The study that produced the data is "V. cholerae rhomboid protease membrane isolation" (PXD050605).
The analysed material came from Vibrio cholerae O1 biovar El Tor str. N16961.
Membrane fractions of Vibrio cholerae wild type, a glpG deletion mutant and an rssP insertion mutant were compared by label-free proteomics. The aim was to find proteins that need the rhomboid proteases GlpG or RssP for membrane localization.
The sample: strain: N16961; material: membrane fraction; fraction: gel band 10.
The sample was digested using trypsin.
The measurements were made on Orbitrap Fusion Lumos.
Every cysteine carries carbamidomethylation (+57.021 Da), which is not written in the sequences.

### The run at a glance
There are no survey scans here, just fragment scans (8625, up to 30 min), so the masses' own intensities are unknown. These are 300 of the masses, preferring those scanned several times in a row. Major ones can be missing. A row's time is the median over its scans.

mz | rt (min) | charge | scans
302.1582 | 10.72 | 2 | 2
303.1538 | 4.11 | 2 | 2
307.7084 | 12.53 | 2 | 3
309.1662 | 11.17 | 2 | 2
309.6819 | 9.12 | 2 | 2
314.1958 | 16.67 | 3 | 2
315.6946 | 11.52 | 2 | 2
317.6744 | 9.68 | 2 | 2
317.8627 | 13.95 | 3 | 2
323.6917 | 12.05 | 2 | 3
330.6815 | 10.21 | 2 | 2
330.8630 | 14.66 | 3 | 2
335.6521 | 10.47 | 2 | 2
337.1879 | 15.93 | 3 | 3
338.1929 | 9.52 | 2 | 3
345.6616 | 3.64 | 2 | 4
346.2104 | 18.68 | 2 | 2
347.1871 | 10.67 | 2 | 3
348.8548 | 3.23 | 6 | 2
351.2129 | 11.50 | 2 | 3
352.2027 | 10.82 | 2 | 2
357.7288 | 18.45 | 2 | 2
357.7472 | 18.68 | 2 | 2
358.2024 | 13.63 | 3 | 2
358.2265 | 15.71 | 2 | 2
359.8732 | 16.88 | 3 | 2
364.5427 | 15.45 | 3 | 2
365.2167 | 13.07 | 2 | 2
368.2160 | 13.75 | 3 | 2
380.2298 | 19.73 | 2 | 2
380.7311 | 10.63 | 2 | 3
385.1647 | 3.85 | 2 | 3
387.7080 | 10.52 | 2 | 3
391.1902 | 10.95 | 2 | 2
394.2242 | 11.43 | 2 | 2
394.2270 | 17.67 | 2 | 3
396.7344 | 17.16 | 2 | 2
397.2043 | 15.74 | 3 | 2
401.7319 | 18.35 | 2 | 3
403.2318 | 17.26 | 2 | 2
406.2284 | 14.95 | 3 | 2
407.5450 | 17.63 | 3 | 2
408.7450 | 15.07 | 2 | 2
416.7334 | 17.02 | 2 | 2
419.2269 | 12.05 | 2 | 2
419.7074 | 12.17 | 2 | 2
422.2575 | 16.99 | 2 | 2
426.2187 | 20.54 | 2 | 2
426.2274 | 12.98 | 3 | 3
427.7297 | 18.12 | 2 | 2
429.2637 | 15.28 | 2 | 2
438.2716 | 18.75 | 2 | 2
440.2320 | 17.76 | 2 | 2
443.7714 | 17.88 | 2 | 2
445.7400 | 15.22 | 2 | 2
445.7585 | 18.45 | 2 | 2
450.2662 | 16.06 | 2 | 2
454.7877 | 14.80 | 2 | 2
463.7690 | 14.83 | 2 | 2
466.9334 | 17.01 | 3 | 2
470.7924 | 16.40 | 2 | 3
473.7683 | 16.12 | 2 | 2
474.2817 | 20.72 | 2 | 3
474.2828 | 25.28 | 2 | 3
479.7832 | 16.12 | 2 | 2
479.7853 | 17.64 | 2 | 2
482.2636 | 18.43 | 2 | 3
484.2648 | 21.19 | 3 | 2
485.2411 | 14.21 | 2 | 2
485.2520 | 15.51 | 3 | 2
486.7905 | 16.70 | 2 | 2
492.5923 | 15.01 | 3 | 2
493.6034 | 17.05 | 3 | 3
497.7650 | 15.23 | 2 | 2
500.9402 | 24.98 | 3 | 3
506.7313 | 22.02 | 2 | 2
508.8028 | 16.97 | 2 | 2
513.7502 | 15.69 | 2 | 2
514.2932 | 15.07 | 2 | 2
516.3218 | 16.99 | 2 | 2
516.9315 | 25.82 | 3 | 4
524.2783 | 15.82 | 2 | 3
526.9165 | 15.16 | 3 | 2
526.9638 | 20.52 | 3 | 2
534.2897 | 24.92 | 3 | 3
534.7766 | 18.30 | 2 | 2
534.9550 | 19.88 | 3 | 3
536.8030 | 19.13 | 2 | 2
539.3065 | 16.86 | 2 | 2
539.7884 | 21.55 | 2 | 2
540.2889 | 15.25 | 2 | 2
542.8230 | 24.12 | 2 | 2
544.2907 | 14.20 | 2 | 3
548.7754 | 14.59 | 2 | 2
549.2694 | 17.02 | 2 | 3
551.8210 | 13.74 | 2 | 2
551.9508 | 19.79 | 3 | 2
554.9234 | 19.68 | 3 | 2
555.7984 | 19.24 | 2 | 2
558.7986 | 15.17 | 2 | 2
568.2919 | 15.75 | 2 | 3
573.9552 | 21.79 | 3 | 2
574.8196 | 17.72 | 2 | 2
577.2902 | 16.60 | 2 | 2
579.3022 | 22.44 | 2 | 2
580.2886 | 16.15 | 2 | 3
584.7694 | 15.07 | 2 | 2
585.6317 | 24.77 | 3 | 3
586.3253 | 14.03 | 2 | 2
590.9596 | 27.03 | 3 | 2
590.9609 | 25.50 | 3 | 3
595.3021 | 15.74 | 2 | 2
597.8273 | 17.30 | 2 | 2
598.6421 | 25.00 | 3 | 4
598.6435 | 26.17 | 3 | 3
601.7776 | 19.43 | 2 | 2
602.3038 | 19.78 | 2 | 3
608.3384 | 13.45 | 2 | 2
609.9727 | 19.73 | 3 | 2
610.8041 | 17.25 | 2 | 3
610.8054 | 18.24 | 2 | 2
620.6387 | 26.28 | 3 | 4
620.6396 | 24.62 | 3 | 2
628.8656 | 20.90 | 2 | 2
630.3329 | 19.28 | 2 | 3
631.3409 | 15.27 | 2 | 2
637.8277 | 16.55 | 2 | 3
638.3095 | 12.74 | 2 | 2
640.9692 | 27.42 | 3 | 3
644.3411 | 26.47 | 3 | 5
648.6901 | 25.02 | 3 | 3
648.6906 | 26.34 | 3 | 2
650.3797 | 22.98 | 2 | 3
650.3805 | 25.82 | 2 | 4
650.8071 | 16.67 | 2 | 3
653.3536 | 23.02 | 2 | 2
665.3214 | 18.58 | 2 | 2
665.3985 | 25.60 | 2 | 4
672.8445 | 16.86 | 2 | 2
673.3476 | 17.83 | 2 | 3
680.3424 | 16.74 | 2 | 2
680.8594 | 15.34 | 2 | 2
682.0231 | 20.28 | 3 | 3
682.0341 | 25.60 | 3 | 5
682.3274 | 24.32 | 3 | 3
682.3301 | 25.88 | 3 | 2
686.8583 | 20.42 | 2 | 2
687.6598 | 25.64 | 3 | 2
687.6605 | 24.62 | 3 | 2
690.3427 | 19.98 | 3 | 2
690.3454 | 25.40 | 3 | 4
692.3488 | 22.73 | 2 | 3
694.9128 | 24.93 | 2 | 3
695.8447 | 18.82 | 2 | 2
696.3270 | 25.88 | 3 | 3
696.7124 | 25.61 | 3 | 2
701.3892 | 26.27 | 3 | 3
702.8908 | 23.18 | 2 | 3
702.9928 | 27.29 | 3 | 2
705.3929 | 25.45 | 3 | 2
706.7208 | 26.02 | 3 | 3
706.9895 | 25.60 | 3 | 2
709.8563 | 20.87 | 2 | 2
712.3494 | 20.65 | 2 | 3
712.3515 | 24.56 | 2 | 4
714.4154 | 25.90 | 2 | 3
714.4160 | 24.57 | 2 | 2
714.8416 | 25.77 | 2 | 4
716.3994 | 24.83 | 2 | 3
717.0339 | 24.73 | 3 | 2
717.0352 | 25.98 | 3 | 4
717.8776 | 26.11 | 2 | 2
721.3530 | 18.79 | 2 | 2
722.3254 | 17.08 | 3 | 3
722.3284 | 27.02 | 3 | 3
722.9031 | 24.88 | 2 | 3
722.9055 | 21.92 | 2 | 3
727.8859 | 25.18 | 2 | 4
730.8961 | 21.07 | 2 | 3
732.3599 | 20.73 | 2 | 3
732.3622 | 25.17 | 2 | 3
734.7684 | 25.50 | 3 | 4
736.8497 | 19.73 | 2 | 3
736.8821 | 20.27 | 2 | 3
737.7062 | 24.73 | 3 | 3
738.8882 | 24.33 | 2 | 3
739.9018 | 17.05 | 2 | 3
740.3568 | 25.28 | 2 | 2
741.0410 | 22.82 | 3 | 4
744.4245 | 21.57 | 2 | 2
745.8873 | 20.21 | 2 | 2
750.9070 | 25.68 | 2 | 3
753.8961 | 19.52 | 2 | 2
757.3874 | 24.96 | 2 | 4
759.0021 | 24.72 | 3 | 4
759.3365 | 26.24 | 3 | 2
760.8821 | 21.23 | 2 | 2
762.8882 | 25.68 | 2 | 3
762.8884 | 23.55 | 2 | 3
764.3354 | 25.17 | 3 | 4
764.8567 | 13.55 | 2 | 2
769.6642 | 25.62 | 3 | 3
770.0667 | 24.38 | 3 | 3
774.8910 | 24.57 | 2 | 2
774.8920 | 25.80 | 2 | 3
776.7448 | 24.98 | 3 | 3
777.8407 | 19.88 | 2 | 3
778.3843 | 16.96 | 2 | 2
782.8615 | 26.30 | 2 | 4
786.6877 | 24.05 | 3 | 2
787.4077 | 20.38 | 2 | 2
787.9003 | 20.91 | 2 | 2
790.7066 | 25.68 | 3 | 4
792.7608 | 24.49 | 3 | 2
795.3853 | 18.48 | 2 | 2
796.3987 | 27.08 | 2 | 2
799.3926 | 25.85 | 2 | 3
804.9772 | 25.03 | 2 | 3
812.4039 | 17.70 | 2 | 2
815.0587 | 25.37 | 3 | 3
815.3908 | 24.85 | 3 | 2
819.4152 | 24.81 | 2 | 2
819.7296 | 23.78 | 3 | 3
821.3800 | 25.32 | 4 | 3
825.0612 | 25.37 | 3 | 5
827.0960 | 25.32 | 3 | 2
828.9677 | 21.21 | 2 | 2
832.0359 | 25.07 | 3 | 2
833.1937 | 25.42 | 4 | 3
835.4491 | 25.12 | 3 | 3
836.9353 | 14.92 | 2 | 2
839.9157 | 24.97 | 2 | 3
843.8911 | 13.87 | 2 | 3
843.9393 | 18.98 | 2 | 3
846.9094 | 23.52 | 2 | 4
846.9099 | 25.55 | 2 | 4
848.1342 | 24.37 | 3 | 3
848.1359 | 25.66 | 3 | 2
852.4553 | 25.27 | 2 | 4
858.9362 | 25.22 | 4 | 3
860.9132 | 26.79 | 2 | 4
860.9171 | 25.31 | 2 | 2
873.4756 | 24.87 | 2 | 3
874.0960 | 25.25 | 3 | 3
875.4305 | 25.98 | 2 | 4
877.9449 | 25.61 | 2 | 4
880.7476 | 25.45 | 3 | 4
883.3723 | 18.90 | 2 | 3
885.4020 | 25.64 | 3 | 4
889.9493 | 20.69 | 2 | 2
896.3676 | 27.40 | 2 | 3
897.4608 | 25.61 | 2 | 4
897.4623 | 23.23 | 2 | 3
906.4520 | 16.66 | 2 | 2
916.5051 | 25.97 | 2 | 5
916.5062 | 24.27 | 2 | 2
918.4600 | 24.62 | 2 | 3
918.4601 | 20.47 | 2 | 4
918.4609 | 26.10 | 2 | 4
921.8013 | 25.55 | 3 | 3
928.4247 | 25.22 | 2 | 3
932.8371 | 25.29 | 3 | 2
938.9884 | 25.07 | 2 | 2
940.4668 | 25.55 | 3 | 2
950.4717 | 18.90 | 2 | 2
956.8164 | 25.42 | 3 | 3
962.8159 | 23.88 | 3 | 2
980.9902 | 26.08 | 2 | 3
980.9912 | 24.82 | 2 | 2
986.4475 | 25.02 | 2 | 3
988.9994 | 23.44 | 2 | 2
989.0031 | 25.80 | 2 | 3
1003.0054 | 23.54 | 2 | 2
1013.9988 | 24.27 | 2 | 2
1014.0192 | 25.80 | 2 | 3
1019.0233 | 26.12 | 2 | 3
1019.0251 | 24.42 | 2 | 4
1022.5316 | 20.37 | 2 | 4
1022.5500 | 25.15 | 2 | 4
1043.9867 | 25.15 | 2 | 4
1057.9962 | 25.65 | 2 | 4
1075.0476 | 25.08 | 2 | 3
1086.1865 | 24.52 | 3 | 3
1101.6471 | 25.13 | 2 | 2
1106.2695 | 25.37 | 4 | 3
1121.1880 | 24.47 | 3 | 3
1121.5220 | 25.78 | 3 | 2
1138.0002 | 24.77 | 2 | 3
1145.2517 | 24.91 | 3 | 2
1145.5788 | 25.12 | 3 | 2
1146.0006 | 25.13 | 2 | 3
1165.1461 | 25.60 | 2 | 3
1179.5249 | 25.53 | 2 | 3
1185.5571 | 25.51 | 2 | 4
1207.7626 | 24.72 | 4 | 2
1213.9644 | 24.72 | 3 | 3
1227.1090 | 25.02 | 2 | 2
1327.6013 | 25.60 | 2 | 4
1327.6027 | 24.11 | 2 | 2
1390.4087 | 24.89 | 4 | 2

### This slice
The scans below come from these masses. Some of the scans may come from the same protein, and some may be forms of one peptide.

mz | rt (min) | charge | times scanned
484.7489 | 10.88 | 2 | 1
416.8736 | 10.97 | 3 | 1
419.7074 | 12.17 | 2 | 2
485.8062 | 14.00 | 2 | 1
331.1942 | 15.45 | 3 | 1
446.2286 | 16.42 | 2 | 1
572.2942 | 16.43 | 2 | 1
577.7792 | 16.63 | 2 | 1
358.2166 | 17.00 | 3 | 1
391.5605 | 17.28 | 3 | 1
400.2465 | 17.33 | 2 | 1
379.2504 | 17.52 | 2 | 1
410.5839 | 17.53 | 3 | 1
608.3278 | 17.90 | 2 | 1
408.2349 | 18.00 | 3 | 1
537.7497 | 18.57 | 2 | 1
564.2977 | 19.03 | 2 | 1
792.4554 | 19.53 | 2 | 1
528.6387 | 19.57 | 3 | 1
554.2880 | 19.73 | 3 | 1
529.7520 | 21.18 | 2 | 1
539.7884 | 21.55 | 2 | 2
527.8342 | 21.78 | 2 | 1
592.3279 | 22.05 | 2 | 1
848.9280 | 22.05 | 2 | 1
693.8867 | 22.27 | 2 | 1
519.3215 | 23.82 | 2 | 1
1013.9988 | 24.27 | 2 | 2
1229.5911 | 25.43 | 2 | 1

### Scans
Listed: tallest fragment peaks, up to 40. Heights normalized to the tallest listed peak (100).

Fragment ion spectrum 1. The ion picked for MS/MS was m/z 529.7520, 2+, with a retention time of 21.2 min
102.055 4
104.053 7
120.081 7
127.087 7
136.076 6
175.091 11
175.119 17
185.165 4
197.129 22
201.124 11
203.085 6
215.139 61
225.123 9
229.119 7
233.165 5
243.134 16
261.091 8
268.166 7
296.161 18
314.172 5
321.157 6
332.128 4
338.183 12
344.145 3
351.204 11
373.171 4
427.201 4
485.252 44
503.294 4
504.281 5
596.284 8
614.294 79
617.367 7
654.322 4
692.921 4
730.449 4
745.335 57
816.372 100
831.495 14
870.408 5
Rank 1: ELAMEFYR 99%
Protein: Fatty acid metabolism regulator protein (fadR, Q9KQU8)
Peak annotations:
175.119 → y1 +R
338.183 → y2 +Y
485.252 → y3 +F
614.294 → y4 +E
745.335 → y5 +M
373.171 → y5^2
816.372 → y6 +A
243.134 → b2 +EL
314.172 → b3 +A
321.157 → y2-NH3
596.284 → y4-H2O
225.123 → b2-H2O
296.161 → b3-H2O
427.201 → b4-H2O
102.055 → a1
215.139 → a2
175.091 → internal AM-CO
203.085 → internal AM
261.091 → internal ME
332.128 → internal AME
104.053 → immonium M
120.081 → immonium F
136.076 → immonium Y

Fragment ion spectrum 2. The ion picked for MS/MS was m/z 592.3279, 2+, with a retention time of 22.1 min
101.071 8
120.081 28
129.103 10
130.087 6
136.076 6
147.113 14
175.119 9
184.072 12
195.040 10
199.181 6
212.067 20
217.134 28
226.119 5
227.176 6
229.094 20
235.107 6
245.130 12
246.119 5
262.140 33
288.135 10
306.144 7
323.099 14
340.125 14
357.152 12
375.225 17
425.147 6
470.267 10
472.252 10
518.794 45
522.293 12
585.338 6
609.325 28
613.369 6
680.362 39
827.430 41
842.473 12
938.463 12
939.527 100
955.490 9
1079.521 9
Rank 1: FPPGSILPAER 99%
Protein: Fatty acid metabolism regulator protein (fadR, Q9KQU8)
Peak annotations:
175.119 → y1 +R
472.252 → y4 +PAE
585.338 → y5 +L
842.473 → y8 +GSI
939.527 → y9 +P
470.267 → y9^2
518.794 → y10^2 +P
245.130 → b2 +FP
217.134 → a2
120.081 → immonium F

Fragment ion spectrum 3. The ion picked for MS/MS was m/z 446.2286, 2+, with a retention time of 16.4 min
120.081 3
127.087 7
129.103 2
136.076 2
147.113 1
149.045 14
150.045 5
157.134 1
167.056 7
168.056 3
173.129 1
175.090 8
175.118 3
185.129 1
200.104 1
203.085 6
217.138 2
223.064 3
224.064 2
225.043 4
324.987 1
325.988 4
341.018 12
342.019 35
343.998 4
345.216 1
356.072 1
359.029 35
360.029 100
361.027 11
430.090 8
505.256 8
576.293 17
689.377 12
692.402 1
Rank 1: AMIAGCLR 99%
Protein: Iron-containing alcohol dehydrogenase (VC_1147, Q9KSV9)
Peak annotations:
175.118 → y1 +R
505.256 → y4 +GCL
576.293 → y5 +A
689.377 → y6 +I
203.085 → b2 +AM
175.090 → a2

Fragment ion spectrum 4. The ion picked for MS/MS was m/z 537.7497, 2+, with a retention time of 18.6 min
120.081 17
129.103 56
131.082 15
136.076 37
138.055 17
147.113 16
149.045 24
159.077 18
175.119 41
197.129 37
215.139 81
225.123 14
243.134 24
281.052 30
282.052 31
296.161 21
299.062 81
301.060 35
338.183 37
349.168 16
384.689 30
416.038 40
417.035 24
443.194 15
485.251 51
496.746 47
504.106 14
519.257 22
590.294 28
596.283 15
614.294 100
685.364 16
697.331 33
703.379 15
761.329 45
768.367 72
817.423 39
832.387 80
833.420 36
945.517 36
Compared with scan 1, the neutral mass is about 16.00 Da heavier. The peaks in common include that scan's b2, y1, y2, y3 and y4. Moved by the same mass: that scan's y5 to 761.329.
Rank 1: ELAM[+15.9949]EFYR 99%
Protein: Fatty acid metabolism regulator protein (fadR, Q9KQU8)
Peak annotations:
175.119 → y1 +R
338.183 → y2 +Y
485.251 → y3 +F
614.294 → y4 +E
761.329 → y5 +M[+15.9949]
243.134 → b2 +EL
596.283 → y4-H2O
697.331 → y5-CH4SO
768.367 → y6-CH4SO
225.123 → b2-H2O
296.161 → b3-H2O
443.194 → b4-H2O
215.139 → a2
120.081 → immonium F
136.076 → immonium Y

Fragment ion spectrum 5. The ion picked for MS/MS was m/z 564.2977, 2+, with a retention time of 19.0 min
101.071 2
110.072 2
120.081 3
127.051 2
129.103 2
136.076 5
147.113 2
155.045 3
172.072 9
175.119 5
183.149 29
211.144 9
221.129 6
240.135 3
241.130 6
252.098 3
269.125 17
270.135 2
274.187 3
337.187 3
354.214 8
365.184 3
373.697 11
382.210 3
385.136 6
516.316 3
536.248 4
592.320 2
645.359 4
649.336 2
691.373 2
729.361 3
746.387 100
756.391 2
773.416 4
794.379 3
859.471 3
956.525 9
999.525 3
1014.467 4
Rank 1: GNPIPLTMER 99%
Protein: Iron-containing alcohol dehydrogenase (VC_1147, Q9KSV9)
Peak annotations:
175.119 → y1 +R
536.248 → y4 +TME
649.336 → y5 +L
746.387 → y6 +P
373.697 → y6^2
859.471 → y7 +I
956.525 → y8 +P
172.072 → b2 +GN
269.125 → b3 +P
382.210 → b4 +I
729.361 → y6-NH3
155.045 → b2-NH3
252.098 → b3-NH3
365.184 → b4-NH3
241.130 → a3
354.214 → a4
183.149 → internal PI-CO
211.144 → internal PI
Likely interfering peptide: IKHEIGSAYPGDDVQEIEVR, charge 4, m/z 564.54; its peaks: y2 274.187, y4 516.316, y5 645.359, y6 773.416, b9 999.525

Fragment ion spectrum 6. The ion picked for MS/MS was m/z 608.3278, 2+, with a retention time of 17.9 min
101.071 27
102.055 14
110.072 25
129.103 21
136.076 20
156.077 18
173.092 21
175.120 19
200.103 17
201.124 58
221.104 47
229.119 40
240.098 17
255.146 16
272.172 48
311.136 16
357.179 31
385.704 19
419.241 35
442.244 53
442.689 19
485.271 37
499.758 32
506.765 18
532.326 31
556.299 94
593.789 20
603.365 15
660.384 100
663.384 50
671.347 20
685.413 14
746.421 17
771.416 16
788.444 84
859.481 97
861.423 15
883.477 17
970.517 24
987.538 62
Rank 1: VEQAQGALFPR 99%
Protein: Translocation and assembly module TamB C-terminal domain-containing protein (VC_2547, Q9KP32)
Peak annotations:
175.120 → y1 +R
272.172 → y2 +P
419.241 → y3 +F
532.326 → y4 +L
603.365 → y5 +A
660.384 → y6 +G
788.444 → y7 +Q
859.481 → y8 +A
987.538 → y9 +Q
229.119 → b2 +VE
357.179 → b3 +Q
255.146 → y2-NH3
771.416 → y7-NH3
970.517 → y9-NH3
201.124 → a2
200.103 → internal QA
101.071 → immonium Q
102.055 → immonium E

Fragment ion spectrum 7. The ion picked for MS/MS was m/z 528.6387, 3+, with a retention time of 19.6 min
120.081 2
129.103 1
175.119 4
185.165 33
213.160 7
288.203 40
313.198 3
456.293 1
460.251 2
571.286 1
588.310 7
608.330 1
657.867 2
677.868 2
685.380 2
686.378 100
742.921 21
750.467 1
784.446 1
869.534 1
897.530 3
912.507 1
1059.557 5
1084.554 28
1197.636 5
Rank 1: VIGVRPQFVQGDIR 99%
Protein: UDP-glucose 4-epimerase (VC_A0774, Q9KLH0)
Peak annotations:
175.119 → y1 +R
288.203 → y2 +I
460.251 → y4 +GD
588.310 → y5 +Q
1059.557 → y9
608.330 → y10^2 +R
657.867 → y11^2 +V
686.378 → y12^2 +G
742.921 → y13^2 +I
213.160 → b2 +VI
750.467 → b7
897.530 → b8 +F
571.286 → y5-NH3
677.868 → y12-NH3^2
185.165 → a2
869.534 → a8
313.198 → internal GVR
120.081 → immonium F

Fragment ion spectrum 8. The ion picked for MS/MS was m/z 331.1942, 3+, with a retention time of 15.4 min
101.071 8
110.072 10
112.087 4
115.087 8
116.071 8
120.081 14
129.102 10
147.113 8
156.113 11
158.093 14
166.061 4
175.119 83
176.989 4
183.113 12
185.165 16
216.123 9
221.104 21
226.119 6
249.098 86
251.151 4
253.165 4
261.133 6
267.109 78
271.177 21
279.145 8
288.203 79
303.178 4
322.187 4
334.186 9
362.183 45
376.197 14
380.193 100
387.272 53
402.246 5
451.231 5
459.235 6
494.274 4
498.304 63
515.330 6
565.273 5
Rank 1: EHLPQVIR 99%
Protein: Fatty acid metabolism regulator protein (fadR, Q9KQU8)
Peak annotations:
175.119 → y1 +R
288.203 → y2 +I
387.272 → y3 +V
515.330 → y4 +Q
267.109 → b2 +EH
380.193 → b3 +L
158.093 → y1-NH3
271.177 → y2-NH3
498.304 → y4-NH3
249.098 → b2-H2O
362.183 → b3-H2O
459.235 → b4-H2O
226.119 → internal PQ
251.151 → internal HL
101.071 → immonium Q
110.072 → immonium H
112.087 → immonium R-NH3

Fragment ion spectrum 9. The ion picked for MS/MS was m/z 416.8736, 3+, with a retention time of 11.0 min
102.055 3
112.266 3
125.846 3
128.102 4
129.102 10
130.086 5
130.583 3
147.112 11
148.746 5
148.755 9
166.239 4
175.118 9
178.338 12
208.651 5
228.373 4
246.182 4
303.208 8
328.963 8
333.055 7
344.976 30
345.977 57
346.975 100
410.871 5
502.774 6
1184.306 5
Rank 1: EDSEKDELKR 90%
Protein: Fatty acid metabolism regulator protein (fadR, Q9KQU8)
Peak annotations:
175.118 → y1 +R
303.208 → y2 +K
208.651 → y3^2 +L
502.774 → y8^2
102.055 → a1
410.871 → precursor-H2O^3

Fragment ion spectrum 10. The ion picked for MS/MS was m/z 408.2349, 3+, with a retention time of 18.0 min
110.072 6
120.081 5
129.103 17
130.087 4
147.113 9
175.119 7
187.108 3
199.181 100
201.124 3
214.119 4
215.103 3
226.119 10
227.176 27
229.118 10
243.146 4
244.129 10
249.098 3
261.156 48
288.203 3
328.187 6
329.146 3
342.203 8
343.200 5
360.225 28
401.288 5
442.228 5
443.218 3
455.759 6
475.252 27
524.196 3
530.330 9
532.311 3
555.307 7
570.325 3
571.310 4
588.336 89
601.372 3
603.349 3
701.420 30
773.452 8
Rank 1: LGAAHGLASALGGK 99%
Protein: Iron-containing alcohol dehydrogenase (VC_1147, Q9KSV9)
Peak annotations:
147.113 → y1 +K
261.156 → y3 +GG
532.311 → y6 +SAL
603.349 → y7 +A
773.452 → y9 +GL
455.759 → y10^2 +H
555.307 → y13^2 +GAA
129.103 → y1-H2O
130.087 → y1-NH3
187.108 → y2-NH3
243.146 → y3-H2O
244.129 → y3-NH3
343.200 → internal LASA
110.072 → immonium H

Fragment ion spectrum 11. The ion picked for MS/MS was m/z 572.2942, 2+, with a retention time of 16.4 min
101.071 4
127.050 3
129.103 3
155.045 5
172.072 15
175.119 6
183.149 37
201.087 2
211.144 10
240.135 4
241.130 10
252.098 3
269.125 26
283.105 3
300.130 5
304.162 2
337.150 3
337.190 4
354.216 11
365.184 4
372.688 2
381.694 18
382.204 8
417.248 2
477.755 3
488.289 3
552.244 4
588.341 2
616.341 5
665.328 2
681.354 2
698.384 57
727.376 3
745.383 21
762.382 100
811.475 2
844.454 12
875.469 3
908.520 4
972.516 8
Compared with scan 5, this peptide measures about 15.99 Da heavier. The peaks in common include scan 5's b2, b3 and y1. Shifted by that mass, divided by the ion's charge: scan 5's y4 to 552.244, y5 to 665.328, y6 to 762.382, y6^2 to 381.694, y7 to 875.469.
Rank 1: GNPIPLTM[+15.9949]ER 99%
Protein: Iron-containing alcohol dehydrogenase (VC_1147, Q9KSV9)
Peak annotations:
175.119 → y1 +R
304.162 → y2 +E
552.244 → y4 +TM[+15.9949]
665.328 → y5 +L
762.382 → y6 +P
381.694 → y6^2
875.469 → y7 +I
972.516 → y8 +P
172.072 → b2 +GN
269.125 → b3 +P
698.384 → y6-CH4SO
372.688 → y6-H2O^2
908.520 → y8-CH4SO
477.755 → y8-H2O^2
155.045 → b2-NH3
252.098 → b3-NH3
365.184 → b4-NH3
241.130 → a3
183.149 → internal PI-CO
211.144 → internal PI

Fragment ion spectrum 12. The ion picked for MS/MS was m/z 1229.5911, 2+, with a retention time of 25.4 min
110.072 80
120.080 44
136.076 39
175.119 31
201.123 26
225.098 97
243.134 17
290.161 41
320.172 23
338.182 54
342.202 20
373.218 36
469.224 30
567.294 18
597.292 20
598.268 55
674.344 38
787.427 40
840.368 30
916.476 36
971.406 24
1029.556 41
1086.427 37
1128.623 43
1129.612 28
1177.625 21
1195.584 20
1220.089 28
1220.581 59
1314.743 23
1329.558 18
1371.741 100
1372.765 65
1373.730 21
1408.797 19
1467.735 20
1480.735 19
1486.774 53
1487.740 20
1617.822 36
Rank 1: no confident match
Several fragments fit a peptide of similar m/z: HSIMENQMDGSVVLEITAETPR, charge 2, m/z 1229.10; its peaks: y1 175.119, b2 225.098, b3 338.182, y3 373.218, b4 469.224, b5 598.268, y6 674.344, y7 787.427, b7 840.368, y8 916.476, b8 971.406, y9 1029.556, b9 1086.427, y10 1128.623, b12 1329.558, y13 1371.741, y14 1486.774, y15 1617.822

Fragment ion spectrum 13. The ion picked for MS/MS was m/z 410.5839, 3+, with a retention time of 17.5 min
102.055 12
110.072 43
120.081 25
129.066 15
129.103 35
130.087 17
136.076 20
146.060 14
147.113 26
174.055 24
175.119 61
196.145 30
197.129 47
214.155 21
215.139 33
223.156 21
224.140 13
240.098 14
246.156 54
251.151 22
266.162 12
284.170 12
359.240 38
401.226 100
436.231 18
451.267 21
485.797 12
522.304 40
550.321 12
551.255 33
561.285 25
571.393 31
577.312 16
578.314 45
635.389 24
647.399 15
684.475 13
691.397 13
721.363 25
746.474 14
Rank 1: LEQIVHILHK 90%
Protein: 4-hydroxythreonine-4-phosphate dehydrogenase (pdxA, Q9KUS1)
Peak annotations:
147.113 → y1 +K
284.170 → y2 +H
647.399 → y5 +HIL
746.474 → y6 +V
129.103 → y1-H2O
130.087 → y1-NH3
266.162 → y2-H2O
485.797 → y8-NH3^2
550.321 → y9-NH3^2
215.139 → a2
102.055 → immonium E
110.072 → immonium H

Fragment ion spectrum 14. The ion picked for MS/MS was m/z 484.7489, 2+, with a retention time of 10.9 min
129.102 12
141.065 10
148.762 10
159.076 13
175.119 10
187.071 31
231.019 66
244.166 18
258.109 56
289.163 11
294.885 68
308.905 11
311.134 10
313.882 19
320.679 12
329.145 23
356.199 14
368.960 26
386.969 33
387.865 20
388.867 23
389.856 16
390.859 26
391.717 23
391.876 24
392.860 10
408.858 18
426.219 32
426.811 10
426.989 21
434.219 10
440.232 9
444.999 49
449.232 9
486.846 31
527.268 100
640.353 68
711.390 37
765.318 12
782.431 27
Rank 1: ADAALTHNR 99%
Protein: P-type Zn(2+) transporter (VC_1033, Q9KT72)
Peak annotations:
175.119 → y1 +R
289.163 → y2 +N
426.219 → y3 +H
527.268 → y4 +T
640.353 → y5 +L
320.679 → y5^2
711.390 → y6 +A
356.199 → y6^2
782.431 → y7 +A
391.717 → y7^2
449.232 → y8^2 +D
187.071 → b2 +AD
258.109 → b3 +A
329.145 → b4 +A
311.134 → b4-H2O
159.076 → a2

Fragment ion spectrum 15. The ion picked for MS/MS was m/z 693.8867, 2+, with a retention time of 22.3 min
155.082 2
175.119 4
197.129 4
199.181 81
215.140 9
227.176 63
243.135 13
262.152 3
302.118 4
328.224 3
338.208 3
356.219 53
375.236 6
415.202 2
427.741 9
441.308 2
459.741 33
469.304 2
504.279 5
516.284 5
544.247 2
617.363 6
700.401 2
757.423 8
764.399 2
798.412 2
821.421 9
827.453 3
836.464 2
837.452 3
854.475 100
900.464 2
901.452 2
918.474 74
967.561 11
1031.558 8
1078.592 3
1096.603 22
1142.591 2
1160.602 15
Rank 1: LIELPGM[+15.9949]IELSR 99%
Protein: P-type Zn(2+) transporter (VC_1033, Q9KT72)
Peak annotations:
175.119 → y1 +R
262.152 → y2 +S
375.236 → y3 +L
504.279 → y4 +E
617.363 → y5 +I
764.399 → y6 +M[+15.9949]
821.421 → y7 +G
918.474 → y8 +P
459.741 → y8^2
1031.558 → y9 +L
516.284 → y9^2
1160.602 → y10 +E
227.176 → b2 +LI
356.219 → b3 +E
469.304 → b4 +L
700.401 → y6-CH4SO
757.423 → y7-CH4SO
854.475 → y8-CH4SO
900.464 → y8-H2O
901.452 → y8-NH3
427.741 → y8-CH4SO^2
967.561 → y9-CH4SO
1096.603 → y10-CH4SO
1142.591 → y10-H2O
338.208 → b3-H2O
199.181 → a2
328.224 → a3
441.308 → a4
155.082 → internal PG
215.140 → internal IE-CO
243.135 → internal IE
302.118 → internal PGM[+15.9949]
415.202 → internal LPGM[+15.9949]
544.247 → internal PGM[+15.9949]IE

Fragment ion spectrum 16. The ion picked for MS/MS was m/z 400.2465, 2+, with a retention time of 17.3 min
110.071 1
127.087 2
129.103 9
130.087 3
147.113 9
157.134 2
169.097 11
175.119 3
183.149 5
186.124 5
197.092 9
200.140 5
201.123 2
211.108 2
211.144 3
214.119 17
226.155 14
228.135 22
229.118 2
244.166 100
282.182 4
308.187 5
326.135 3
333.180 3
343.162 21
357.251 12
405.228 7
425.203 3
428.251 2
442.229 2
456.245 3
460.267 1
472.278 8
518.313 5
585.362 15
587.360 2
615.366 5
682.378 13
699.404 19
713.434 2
Rank 1: LAPIVMR 90%
Protein: Iron-containing alcohol dehydrogenase (VC_1147, Q9KSV9)
Peak annotations:
175.119 → y1 +R
405.228 → y3 +VM
518.313 → y4 +I
615.366 → y5 +P
308.187 → y5^2
282.182 → b3 +LAP
157.134 → a2
Likely interfering peptide: VNLDIPK, charge 2, m/z 399.74; its peaks: y1 147.113, b2 214.119, y2 244.166, y3 357.251, b4 442.229, y4 472.278, y5 585.362, y6 699.404

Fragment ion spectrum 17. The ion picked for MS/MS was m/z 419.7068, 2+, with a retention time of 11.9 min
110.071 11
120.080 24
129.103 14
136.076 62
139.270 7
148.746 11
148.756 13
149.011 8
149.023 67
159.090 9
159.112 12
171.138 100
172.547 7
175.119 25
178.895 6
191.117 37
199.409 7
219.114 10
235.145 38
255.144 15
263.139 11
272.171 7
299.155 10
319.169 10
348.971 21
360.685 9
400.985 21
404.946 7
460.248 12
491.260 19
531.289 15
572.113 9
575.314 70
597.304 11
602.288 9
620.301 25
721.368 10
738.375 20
Rank 1: AFETASGR 98%
Protein: UDP-glucose 4-epimerase (VC_A0774, Q9KLH0)
Peak annotations:
175.119 → y1 +R
319.169 → y3 +SG
491.260 → y5 +TA
620.301 → y6 +E
219.114 → b2 +AF
602.288 → y6-H2O
191.117 → a2
120.080 → immonium F

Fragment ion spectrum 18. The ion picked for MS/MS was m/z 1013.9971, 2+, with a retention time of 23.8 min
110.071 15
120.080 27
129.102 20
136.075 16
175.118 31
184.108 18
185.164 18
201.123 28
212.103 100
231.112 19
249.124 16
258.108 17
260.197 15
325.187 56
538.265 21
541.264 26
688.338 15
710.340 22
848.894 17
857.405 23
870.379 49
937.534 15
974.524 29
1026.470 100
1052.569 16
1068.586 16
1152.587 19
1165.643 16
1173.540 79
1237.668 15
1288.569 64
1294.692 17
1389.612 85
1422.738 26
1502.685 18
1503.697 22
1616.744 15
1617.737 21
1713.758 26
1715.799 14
Rank 1: LSIPNLTDFGVCATSFER 99%
Protein: Iron-containing alcohol dehydrogenase (VC_1147, Q9KSV9)
Peak annotations:
175.118 → y1 +R
538.265 → y4 +SFE
710.340 → y6 +AT
870.379 → y7 +C
1026.470 → y9 +GV
1173.540 → y10 +F
1288.569 → y11 +D
1389.612 → y12 +T
1502.685 → y13 +L
1616.744 → y14 +N
857.405 → y15^2 +P
201.123 → b2 +LS
848.894 → y15-NH3^2
184.108 → internal PN-CO
212.103 → internal PN
325.187 → internal IPN
541.264 → internal PNLTD
120.080 → immonium F
1503.697 → y13 13C
1617.737 → y14 13C
Likely interfering peptide: FTAEGVQEIDYKDVATLK, charge 2, m/z 1014.02; its peaks: b2 249.124, y2 260.197, y8 937.534, y9 1052.569, y10 1165.643, y11 1294.692

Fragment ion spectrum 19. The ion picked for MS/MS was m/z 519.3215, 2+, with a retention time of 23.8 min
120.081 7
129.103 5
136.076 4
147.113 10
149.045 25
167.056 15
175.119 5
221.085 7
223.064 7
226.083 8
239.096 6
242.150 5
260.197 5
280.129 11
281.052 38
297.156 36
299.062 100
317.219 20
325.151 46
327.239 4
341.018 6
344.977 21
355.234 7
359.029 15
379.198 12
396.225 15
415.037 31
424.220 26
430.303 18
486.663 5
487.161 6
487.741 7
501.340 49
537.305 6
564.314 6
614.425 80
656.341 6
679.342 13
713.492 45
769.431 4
Rank 1: [-17.0265]-QNVVLALGLK 99%
Protein: P-type Zn(2+) transporter (VC_1033, Q9KT72)
Peak annotations:
147.113 → y1 +K
260.197 → y2 +L
317.219 → y3 +G
430.303 → y4 +L
501.340 → y5 +A
614.425 → y6 +L
713.492 → y7 +V
226.083 → b2 +[-17.0265]-QN
325.151 → b3 +V
424.220 → b4 +V
537.305 → b5 +L
129.103 → y1-H2O
297.156 → a3
396.225 → a4
242.150 → internal ALG
355.234 → internal LALG

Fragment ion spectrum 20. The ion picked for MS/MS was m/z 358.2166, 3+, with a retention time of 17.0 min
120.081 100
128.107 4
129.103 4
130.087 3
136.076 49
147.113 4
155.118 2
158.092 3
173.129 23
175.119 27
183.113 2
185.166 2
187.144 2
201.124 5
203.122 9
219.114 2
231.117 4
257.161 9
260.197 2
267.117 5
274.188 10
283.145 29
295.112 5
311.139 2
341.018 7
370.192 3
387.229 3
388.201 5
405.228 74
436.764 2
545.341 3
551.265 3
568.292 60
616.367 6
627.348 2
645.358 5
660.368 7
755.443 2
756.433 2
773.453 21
Rank 1: VTVLDRIEK 90%
Protein: UDP-glucose 4-epimerase (VC_A0774, Q9KLH0)
Peak annotations:
147.113 → y1 +K
545.341 → y4 +RIE
660.368 → y5 +D
773.453 → y6 +L
387.229 → y6^2
436.764 → y7^2 +V
201.124 → b2 +VT
129.103 → y1-H2O
130.087 → y1-NH3
755.443 → y6-H2O
756.433 → y6-NH3
183.113 → b2-H2O
173.129 → a2

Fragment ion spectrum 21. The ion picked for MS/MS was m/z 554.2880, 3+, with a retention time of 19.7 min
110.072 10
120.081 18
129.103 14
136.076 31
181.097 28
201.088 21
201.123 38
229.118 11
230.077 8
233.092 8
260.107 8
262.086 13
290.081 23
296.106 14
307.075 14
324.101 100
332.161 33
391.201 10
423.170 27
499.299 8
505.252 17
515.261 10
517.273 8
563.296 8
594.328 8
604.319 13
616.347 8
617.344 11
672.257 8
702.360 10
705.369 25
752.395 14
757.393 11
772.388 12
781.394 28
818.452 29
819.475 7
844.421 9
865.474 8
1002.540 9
Rank 1: VGTCAGLHIYNLGTGK 90%
Protein: UDP-glucose 4-epimerase (VC_A0774, Q9KLH0)
Peak annotations:
752.395 → y7
865.474 → y8 +I
1002.540 → y9 +H
702.360 → y13^2
781.394 → y15^2 +GT
772.388 → y15-H2O^2
129.103 → a2
110.072 → immonium H
136.076 → immonium Y

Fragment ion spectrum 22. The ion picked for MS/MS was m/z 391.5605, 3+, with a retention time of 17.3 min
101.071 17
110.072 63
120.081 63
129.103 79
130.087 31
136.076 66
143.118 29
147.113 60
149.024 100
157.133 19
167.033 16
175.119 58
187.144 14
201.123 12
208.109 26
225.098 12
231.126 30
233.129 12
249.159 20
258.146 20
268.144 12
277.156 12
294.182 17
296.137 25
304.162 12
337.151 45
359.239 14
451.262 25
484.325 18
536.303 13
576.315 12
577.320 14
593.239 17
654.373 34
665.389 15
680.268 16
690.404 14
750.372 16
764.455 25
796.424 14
Rank 1: IASHVLYLEK 90%
Protein: Arginine transport ATP-binding protein ArtP (VC_A0760, Q9KLI4)
Peak annotations:
147.113 → y1 +K
665.389 → y5
764.455 → y6 +V
451.262 → y7^2 +H
129.103 → y1-H2O
130.087 → y1-NH3
258.146 → y2-H2O
268.144 → y4-NH3^2
157.133 → a2
296.137 → internal ASH
110.072 → immonium H
136.076 → immonium Y

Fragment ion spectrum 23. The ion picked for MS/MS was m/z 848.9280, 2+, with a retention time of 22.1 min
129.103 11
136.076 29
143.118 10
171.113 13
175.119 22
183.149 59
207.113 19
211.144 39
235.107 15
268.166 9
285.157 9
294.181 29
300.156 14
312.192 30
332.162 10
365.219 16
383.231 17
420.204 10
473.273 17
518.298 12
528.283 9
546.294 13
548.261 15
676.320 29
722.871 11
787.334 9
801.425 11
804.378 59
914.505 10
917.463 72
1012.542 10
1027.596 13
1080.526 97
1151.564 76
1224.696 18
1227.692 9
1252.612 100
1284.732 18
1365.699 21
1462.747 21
Rank 1: YAPLTAYLQQQNMR 99%
Protein: Iron-containing alcohol dehydrogenase (VC_1147, Q9KSV9)
Peak annotations:
175.119 → y1 +R
420.204 → y3 +NM
548.261 → y4 +Q
676.320 → y5 +Q
804.378 → y6 +Q
917.463 → y7 +L
1080.526 → y8 +Y
1151.564 → y9 +A
1252.612 → y10 +T
1365.699 → y11 +L
1462.747 → y12 +P
235.107 → b2 +YA
332.162 → b3 +P
546.294 → b5 +LT
722.871 → y12-H2O^2
528.283 → b5-H2O
207.113 → a2
518.298 → a5
183.149 → internal PL-CO
211.144 → internal PL
294.181 → internal PLT-H2O
312.192 → internal PLT
383.231 → internal APLT
136.076 → immonium Y
Likely interfering peptide: AVEIGSLLLGRDPATGK, charge 2, m/z 848.98; its peaks: b2 171.113, b3 300.156, y5 473.273, y8 801.425, y9 914.505, y10 1027.596, b12 1224.696, y13 1284.732

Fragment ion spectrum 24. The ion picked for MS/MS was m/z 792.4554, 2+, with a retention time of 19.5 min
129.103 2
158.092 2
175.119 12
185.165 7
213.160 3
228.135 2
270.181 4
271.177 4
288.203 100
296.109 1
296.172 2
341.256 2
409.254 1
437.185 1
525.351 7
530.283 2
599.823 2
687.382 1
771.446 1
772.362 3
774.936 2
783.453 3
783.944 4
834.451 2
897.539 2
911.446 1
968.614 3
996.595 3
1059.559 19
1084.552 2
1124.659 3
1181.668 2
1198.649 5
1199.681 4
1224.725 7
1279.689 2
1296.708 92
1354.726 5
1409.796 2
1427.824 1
Same neutral mass as scan 7, at another charge and at about the same time. The peaks in common include scan 7's b2, b8, y1, y2 and y9.
Rank 1: VIGVRPQFVQGDIR 99%
Protein: UDP-glucose 4-epimerase (VC_A0774, Q9KLH0)
Peak annotations:
175.119 → y1 +R
288.203 → y2 +I
687.382 → y6
834.451 → y7 +F
1059.559 → y9 +PQ
530.283 → y9^2
213.160 → b2 +VI
270.181 → b3 +G
525.351 → b5 +VR
897.539 → b8 +PQF
996.595 → b9 +V
1124.659 → b10 +Q
1296.708 → b12 +GD
1409.796 → b13 +I
158.092 → y1-NH3
271.177 → y2-NH3
599.823 → y10-NH3^2
1354.726 → y12-NH3
1279.689 → b12-NH3
185.165 → a2
783.453 → precursor-H2O^2
783.944 → precursor-NH3^2
228.135 → internal VQ

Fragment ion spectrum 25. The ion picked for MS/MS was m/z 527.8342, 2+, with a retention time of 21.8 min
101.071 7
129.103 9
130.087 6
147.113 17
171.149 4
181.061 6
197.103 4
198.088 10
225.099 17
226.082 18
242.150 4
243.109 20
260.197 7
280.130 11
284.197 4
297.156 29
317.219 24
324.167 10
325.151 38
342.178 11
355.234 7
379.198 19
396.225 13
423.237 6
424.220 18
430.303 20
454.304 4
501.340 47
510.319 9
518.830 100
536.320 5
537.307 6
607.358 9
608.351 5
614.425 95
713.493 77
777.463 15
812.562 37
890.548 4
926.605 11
Compared with scan 19, this peptide measures about 17.03 Da heavier. The peaks in common include scan 19's y1, y2, y3, y4, y5, y6 and y7. Moved by the same mass: that scan's b2 to 243.109, b3 to 342.178.
Rank 1: QNVVLALGLK 99%
Protein: P-type Zn(2+) transporter (VC_1033, Q9KT72)
Peak annotations:
147.113 → y1 +K
260.197 → y2 +L
317.219 → y3 +G
430.303 → y4 +L
501.340 → y5 +A
614.425 → y6 +L
713.493 → y7 +V
812.562 → y8 +V
926.605 → y9 +N
243.109 → b2 +QN
342.178 → b3 +V
129.103 → y1-H2O
130.087 → y1-NH3
225.099 → b2-H2O
226.082 → b2-NH3
324.167 → b3-H2O
325.151 → b3-NH3
423.237 → b4-H2O
424.220 → b4-NH3
536.320 → b5-H2O
537.307 → b5-NH3
607.358 → b6-H2O
777.463 → b8-H2O
890.548 → b9-H2O
101.071 → a1
518.830 → precursor-H2O^2
242.150 → internal ALG
284.197 → internal VLA
355.234 → internal LALG

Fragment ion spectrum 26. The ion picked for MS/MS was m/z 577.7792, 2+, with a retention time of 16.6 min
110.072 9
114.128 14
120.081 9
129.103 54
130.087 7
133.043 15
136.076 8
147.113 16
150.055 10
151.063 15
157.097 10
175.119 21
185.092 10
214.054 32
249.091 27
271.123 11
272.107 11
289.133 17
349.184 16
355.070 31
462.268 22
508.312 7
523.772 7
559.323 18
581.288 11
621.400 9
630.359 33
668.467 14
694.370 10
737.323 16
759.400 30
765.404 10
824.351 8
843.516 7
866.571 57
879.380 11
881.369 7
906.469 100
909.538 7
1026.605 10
Rank 1: TM[+15.9949]FEAGEVVR 99%
Protein: Transcription termination/antitermination protein NusG (nusG, Q9KV35)
Peak annotations:
175.119 → y1 +R
559.323 → y5
630.359 → y6 +A
759.400 → y7 +E
906.469 → y8 +F
249.091 → b2 +TM[+15.9949]
881.369 → b8
185.092 → b2-CH4SO
120.081 → immonium F

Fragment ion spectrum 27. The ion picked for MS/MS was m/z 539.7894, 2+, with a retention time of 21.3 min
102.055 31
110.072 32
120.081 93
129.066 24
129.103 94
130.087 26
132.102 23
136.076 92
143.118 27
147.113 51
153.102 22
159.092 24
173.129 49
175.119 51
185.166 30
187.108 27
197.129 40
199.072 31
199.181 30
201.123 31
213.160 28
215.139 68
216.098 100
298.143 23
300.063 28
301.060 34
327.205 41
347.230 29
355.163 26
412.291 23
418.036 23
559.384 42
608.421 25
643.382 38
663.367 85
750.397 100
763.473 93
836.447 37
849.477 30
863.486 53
Rank 1: TNISPIFMR 99%
Protein: Fatty acid metabolism regulator protein (fadR, Q9KQU8)
Peak annotations:
175.119 → y1 +R
663.367 → y5
750.397 → y6 +S
863.486 → y7 +I
216.098 → b2 +TN
199.072 → b2-NH3
120.081 → immonium F

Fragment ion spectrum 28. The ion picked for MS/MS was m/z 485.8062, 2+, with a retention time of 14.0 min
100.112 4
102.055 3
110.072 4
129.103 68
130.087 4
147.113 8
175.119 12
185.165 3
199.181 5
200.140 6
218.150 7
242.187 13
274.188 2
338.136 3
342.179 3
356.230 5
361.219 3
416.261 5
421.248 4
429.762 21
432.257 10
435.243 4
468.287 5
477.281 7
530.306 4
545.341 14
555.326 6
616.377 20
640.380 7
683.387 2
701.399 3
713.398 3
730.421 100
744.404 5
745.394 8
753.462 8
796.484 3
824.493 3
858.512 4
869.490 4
Rank 1: RQEILIAK 90%
Protein: Fatty acid metabolism regulator protein (fadR, Q9KQU8)
Peak annotations:
147.113 → y1 +K
218.150 → y2 +A
640.380 → b5
753.462 → b6 +I
824.493 → b7 +A
129.103 → y1-H2O
130.087 → y1-NH3
200.140 → y2-H2O
102.055 → immonium E
Likely interfering peptide: LKNALASVR, charge 2, m/z 486.30; its peaks: y1 175.119, b2 242.187, y2 274.188, b3 356.230, y3 361.219, y4 432.257, y5 545.341, y6 616.377, y7 730.421, y8 858.512

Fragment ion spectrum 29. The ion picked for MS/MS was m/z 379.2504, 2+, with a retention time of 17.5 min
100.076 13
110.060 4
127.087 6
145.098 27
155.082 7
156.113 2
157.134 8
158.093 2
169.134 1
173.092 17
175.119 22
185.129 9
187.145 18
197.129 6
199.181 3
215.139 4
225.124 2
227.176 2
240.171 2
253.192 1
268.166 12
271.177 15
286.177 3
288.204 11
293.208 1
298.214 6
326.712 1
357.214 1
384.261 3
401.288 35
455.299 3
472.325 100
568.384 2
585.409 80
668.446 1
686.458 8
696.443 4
Rank 1: ATLAIIR 99%
Protein: P-type Zn(2+) transporter (VC_1033, Q9KT72)
Peak annotations:
175.119 → y1 +R
288.204 → y2 +I
401.288 → y3 +I
472.325 → y4 +A
585.409 → y5 +L
293.208 → y5^2
686.458 → y6 +T
173.092 → b2 +AT
286.177 → b3 +L
357.214 → b4 +A
158.093 → y1-NH3
271.177 → y2-NH3
384.261 → y3-NH3
455.299 → y4-NH3
568.384 → y5-NH3
668.446 → y6-H2O
155.082 → b2-H2O
268.166 → b3-H2O
145.098 → a2
157.134 → internal LA-CO
185.129 → internal LA
187.145 → internal TL-CO
197.129 → internal TL-H2O
199.181 → internal II-CO
215.139 → internal TL
227.176 → internal II
298.214 → internal LAI

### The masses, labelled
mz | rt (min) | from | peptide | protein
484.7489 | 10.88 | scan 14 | ADAALTHNR | P-type Zn(2+) transporter (Q9KT72)
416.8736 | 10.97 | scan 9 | EDSEKDELKR | fadR
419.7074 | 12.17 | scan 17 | AFETASGR | UDP-glucose 4-epimerase (Q9KLH0)
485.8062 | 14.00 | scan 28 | RQEILIAK | fadR
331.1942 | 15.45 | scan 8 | EHLPQVIR | fadR
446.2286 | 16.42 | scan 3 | AMIAGCLR | Iron-containing alcohol dehydrogenase (Q9KSV9)
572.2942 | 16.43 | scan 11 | GNPIPLTM[+15.9949]ER | Iron-containing alcohol dehydrogenase (Q9KSV9)
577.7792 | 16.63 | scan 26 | TM[+15.9949]FEAGEVVR | nusG
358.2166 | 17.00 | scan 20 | VTVLDRIEK | UDP-glucose 4-epimerase (Q9KLH0)
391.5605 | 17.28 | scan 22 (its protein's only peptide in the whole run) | IASHVLYLEK | Arginine transport ATP-binding protein ArtP (Q9KLI4) (rests on one peptide)
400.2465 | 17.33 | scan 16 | LAPIVMR | Iron-containing alcohol dehydrogenase (Q9KSV9)
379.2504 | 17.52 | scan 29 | ATLAIIR | P-type Zn(2+) transporter (Q9KT72)
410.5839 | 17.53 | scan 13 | LEQIVHILHK | pdxA
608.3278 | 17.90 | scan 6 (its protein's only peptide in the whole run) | VEQAQGALFPR | Translocation and assembly module TamB C-terminal domain-containing protein (Q9KP32) (rests on one peptide)
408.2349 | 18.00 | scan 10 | LGAAHGLASALGGK | Iron-containing alcohol dehydrogenase (Q9KSV9)
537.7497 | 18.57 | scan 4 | ELAM[+15.9949]EFYR | fadR
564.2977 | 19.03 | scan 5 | GNPIPLTMER | Iron-containing alcohol dehydrogenase (Q9KSV9)
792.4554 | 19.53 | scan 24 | VIGVRPQFVQGDIR | UDP-glucose 4-epimerase (Q9KLH0)
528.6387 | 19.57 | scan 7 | VIGVRPQFVQGDIR | UDP-glucose 4-epimerase (Q9KLH0)
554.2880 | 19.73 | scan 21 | VGTCAGLHIYNLGTGK | UDP-glucose 4-epimerase (Q9KLH0)
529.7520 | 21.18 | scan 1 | ELAMEFYR | fadR
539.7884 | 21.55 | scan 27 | TNISPIFMR | fadR
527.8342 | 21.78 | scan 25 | QNVVLALGLK | P-type Zn(2+) transporter (Q9KT72)
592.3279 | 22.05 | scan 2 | FPPGSILPAER | fadR
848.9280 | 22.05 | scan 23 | YAPLTAYLQQQNMR | Iron-containing alcohol dehydrogenase (Q9KSV9)
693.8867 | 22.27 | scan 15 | LIELPGM[+15.9949]IELSR | P-type Zn(2+) transporter (Q9KT72)
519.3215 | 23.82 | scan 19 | [-17.0265]-QNVVLALGLK | P-type Zn(2+) transporter (Q9KT72)
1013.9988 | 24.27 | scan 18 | LSIPNLTDFGVCATSFER | Iron-containing alcohol dehydrogenase (Q9KSV9)
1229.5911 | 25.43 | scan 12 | unassigned | -

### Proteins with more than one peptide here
- Scans 1, 2, 4, 8, 9, 27 and 28: 6 peptides of Fatty acid metabolism regulator protein (fadR, Q9KQU8). These scans cover residues 25-35, 106-114, 163-179, 227-234 and 246-253 of its 279 residues.
- Scans 3, 5, 10, 11, 16, 18 and 23: 6 peptides of Iron-containing alcohol dehydrogenase (VC_1147, Q9KSV9). These scans cover residues 49-62, 230-237, 262-275, 287-293, 340-357 and 370-379 of its 422 residues.
- Scans 7, 17, 20, 21 and 24: 4 peptides of UDP-glucose 4-epimerase (VC_A0774, Q9KLH0). These scans cover residues 38-60, 249-264 and 274-281 of its 338 residues.
- Scans 14, 15, 19, 25 and 29: 4 peptides of P-type Zn(2+) transporter (VC_1033, Q9KT72). These scans cover residues 687-724 of its 768 residues.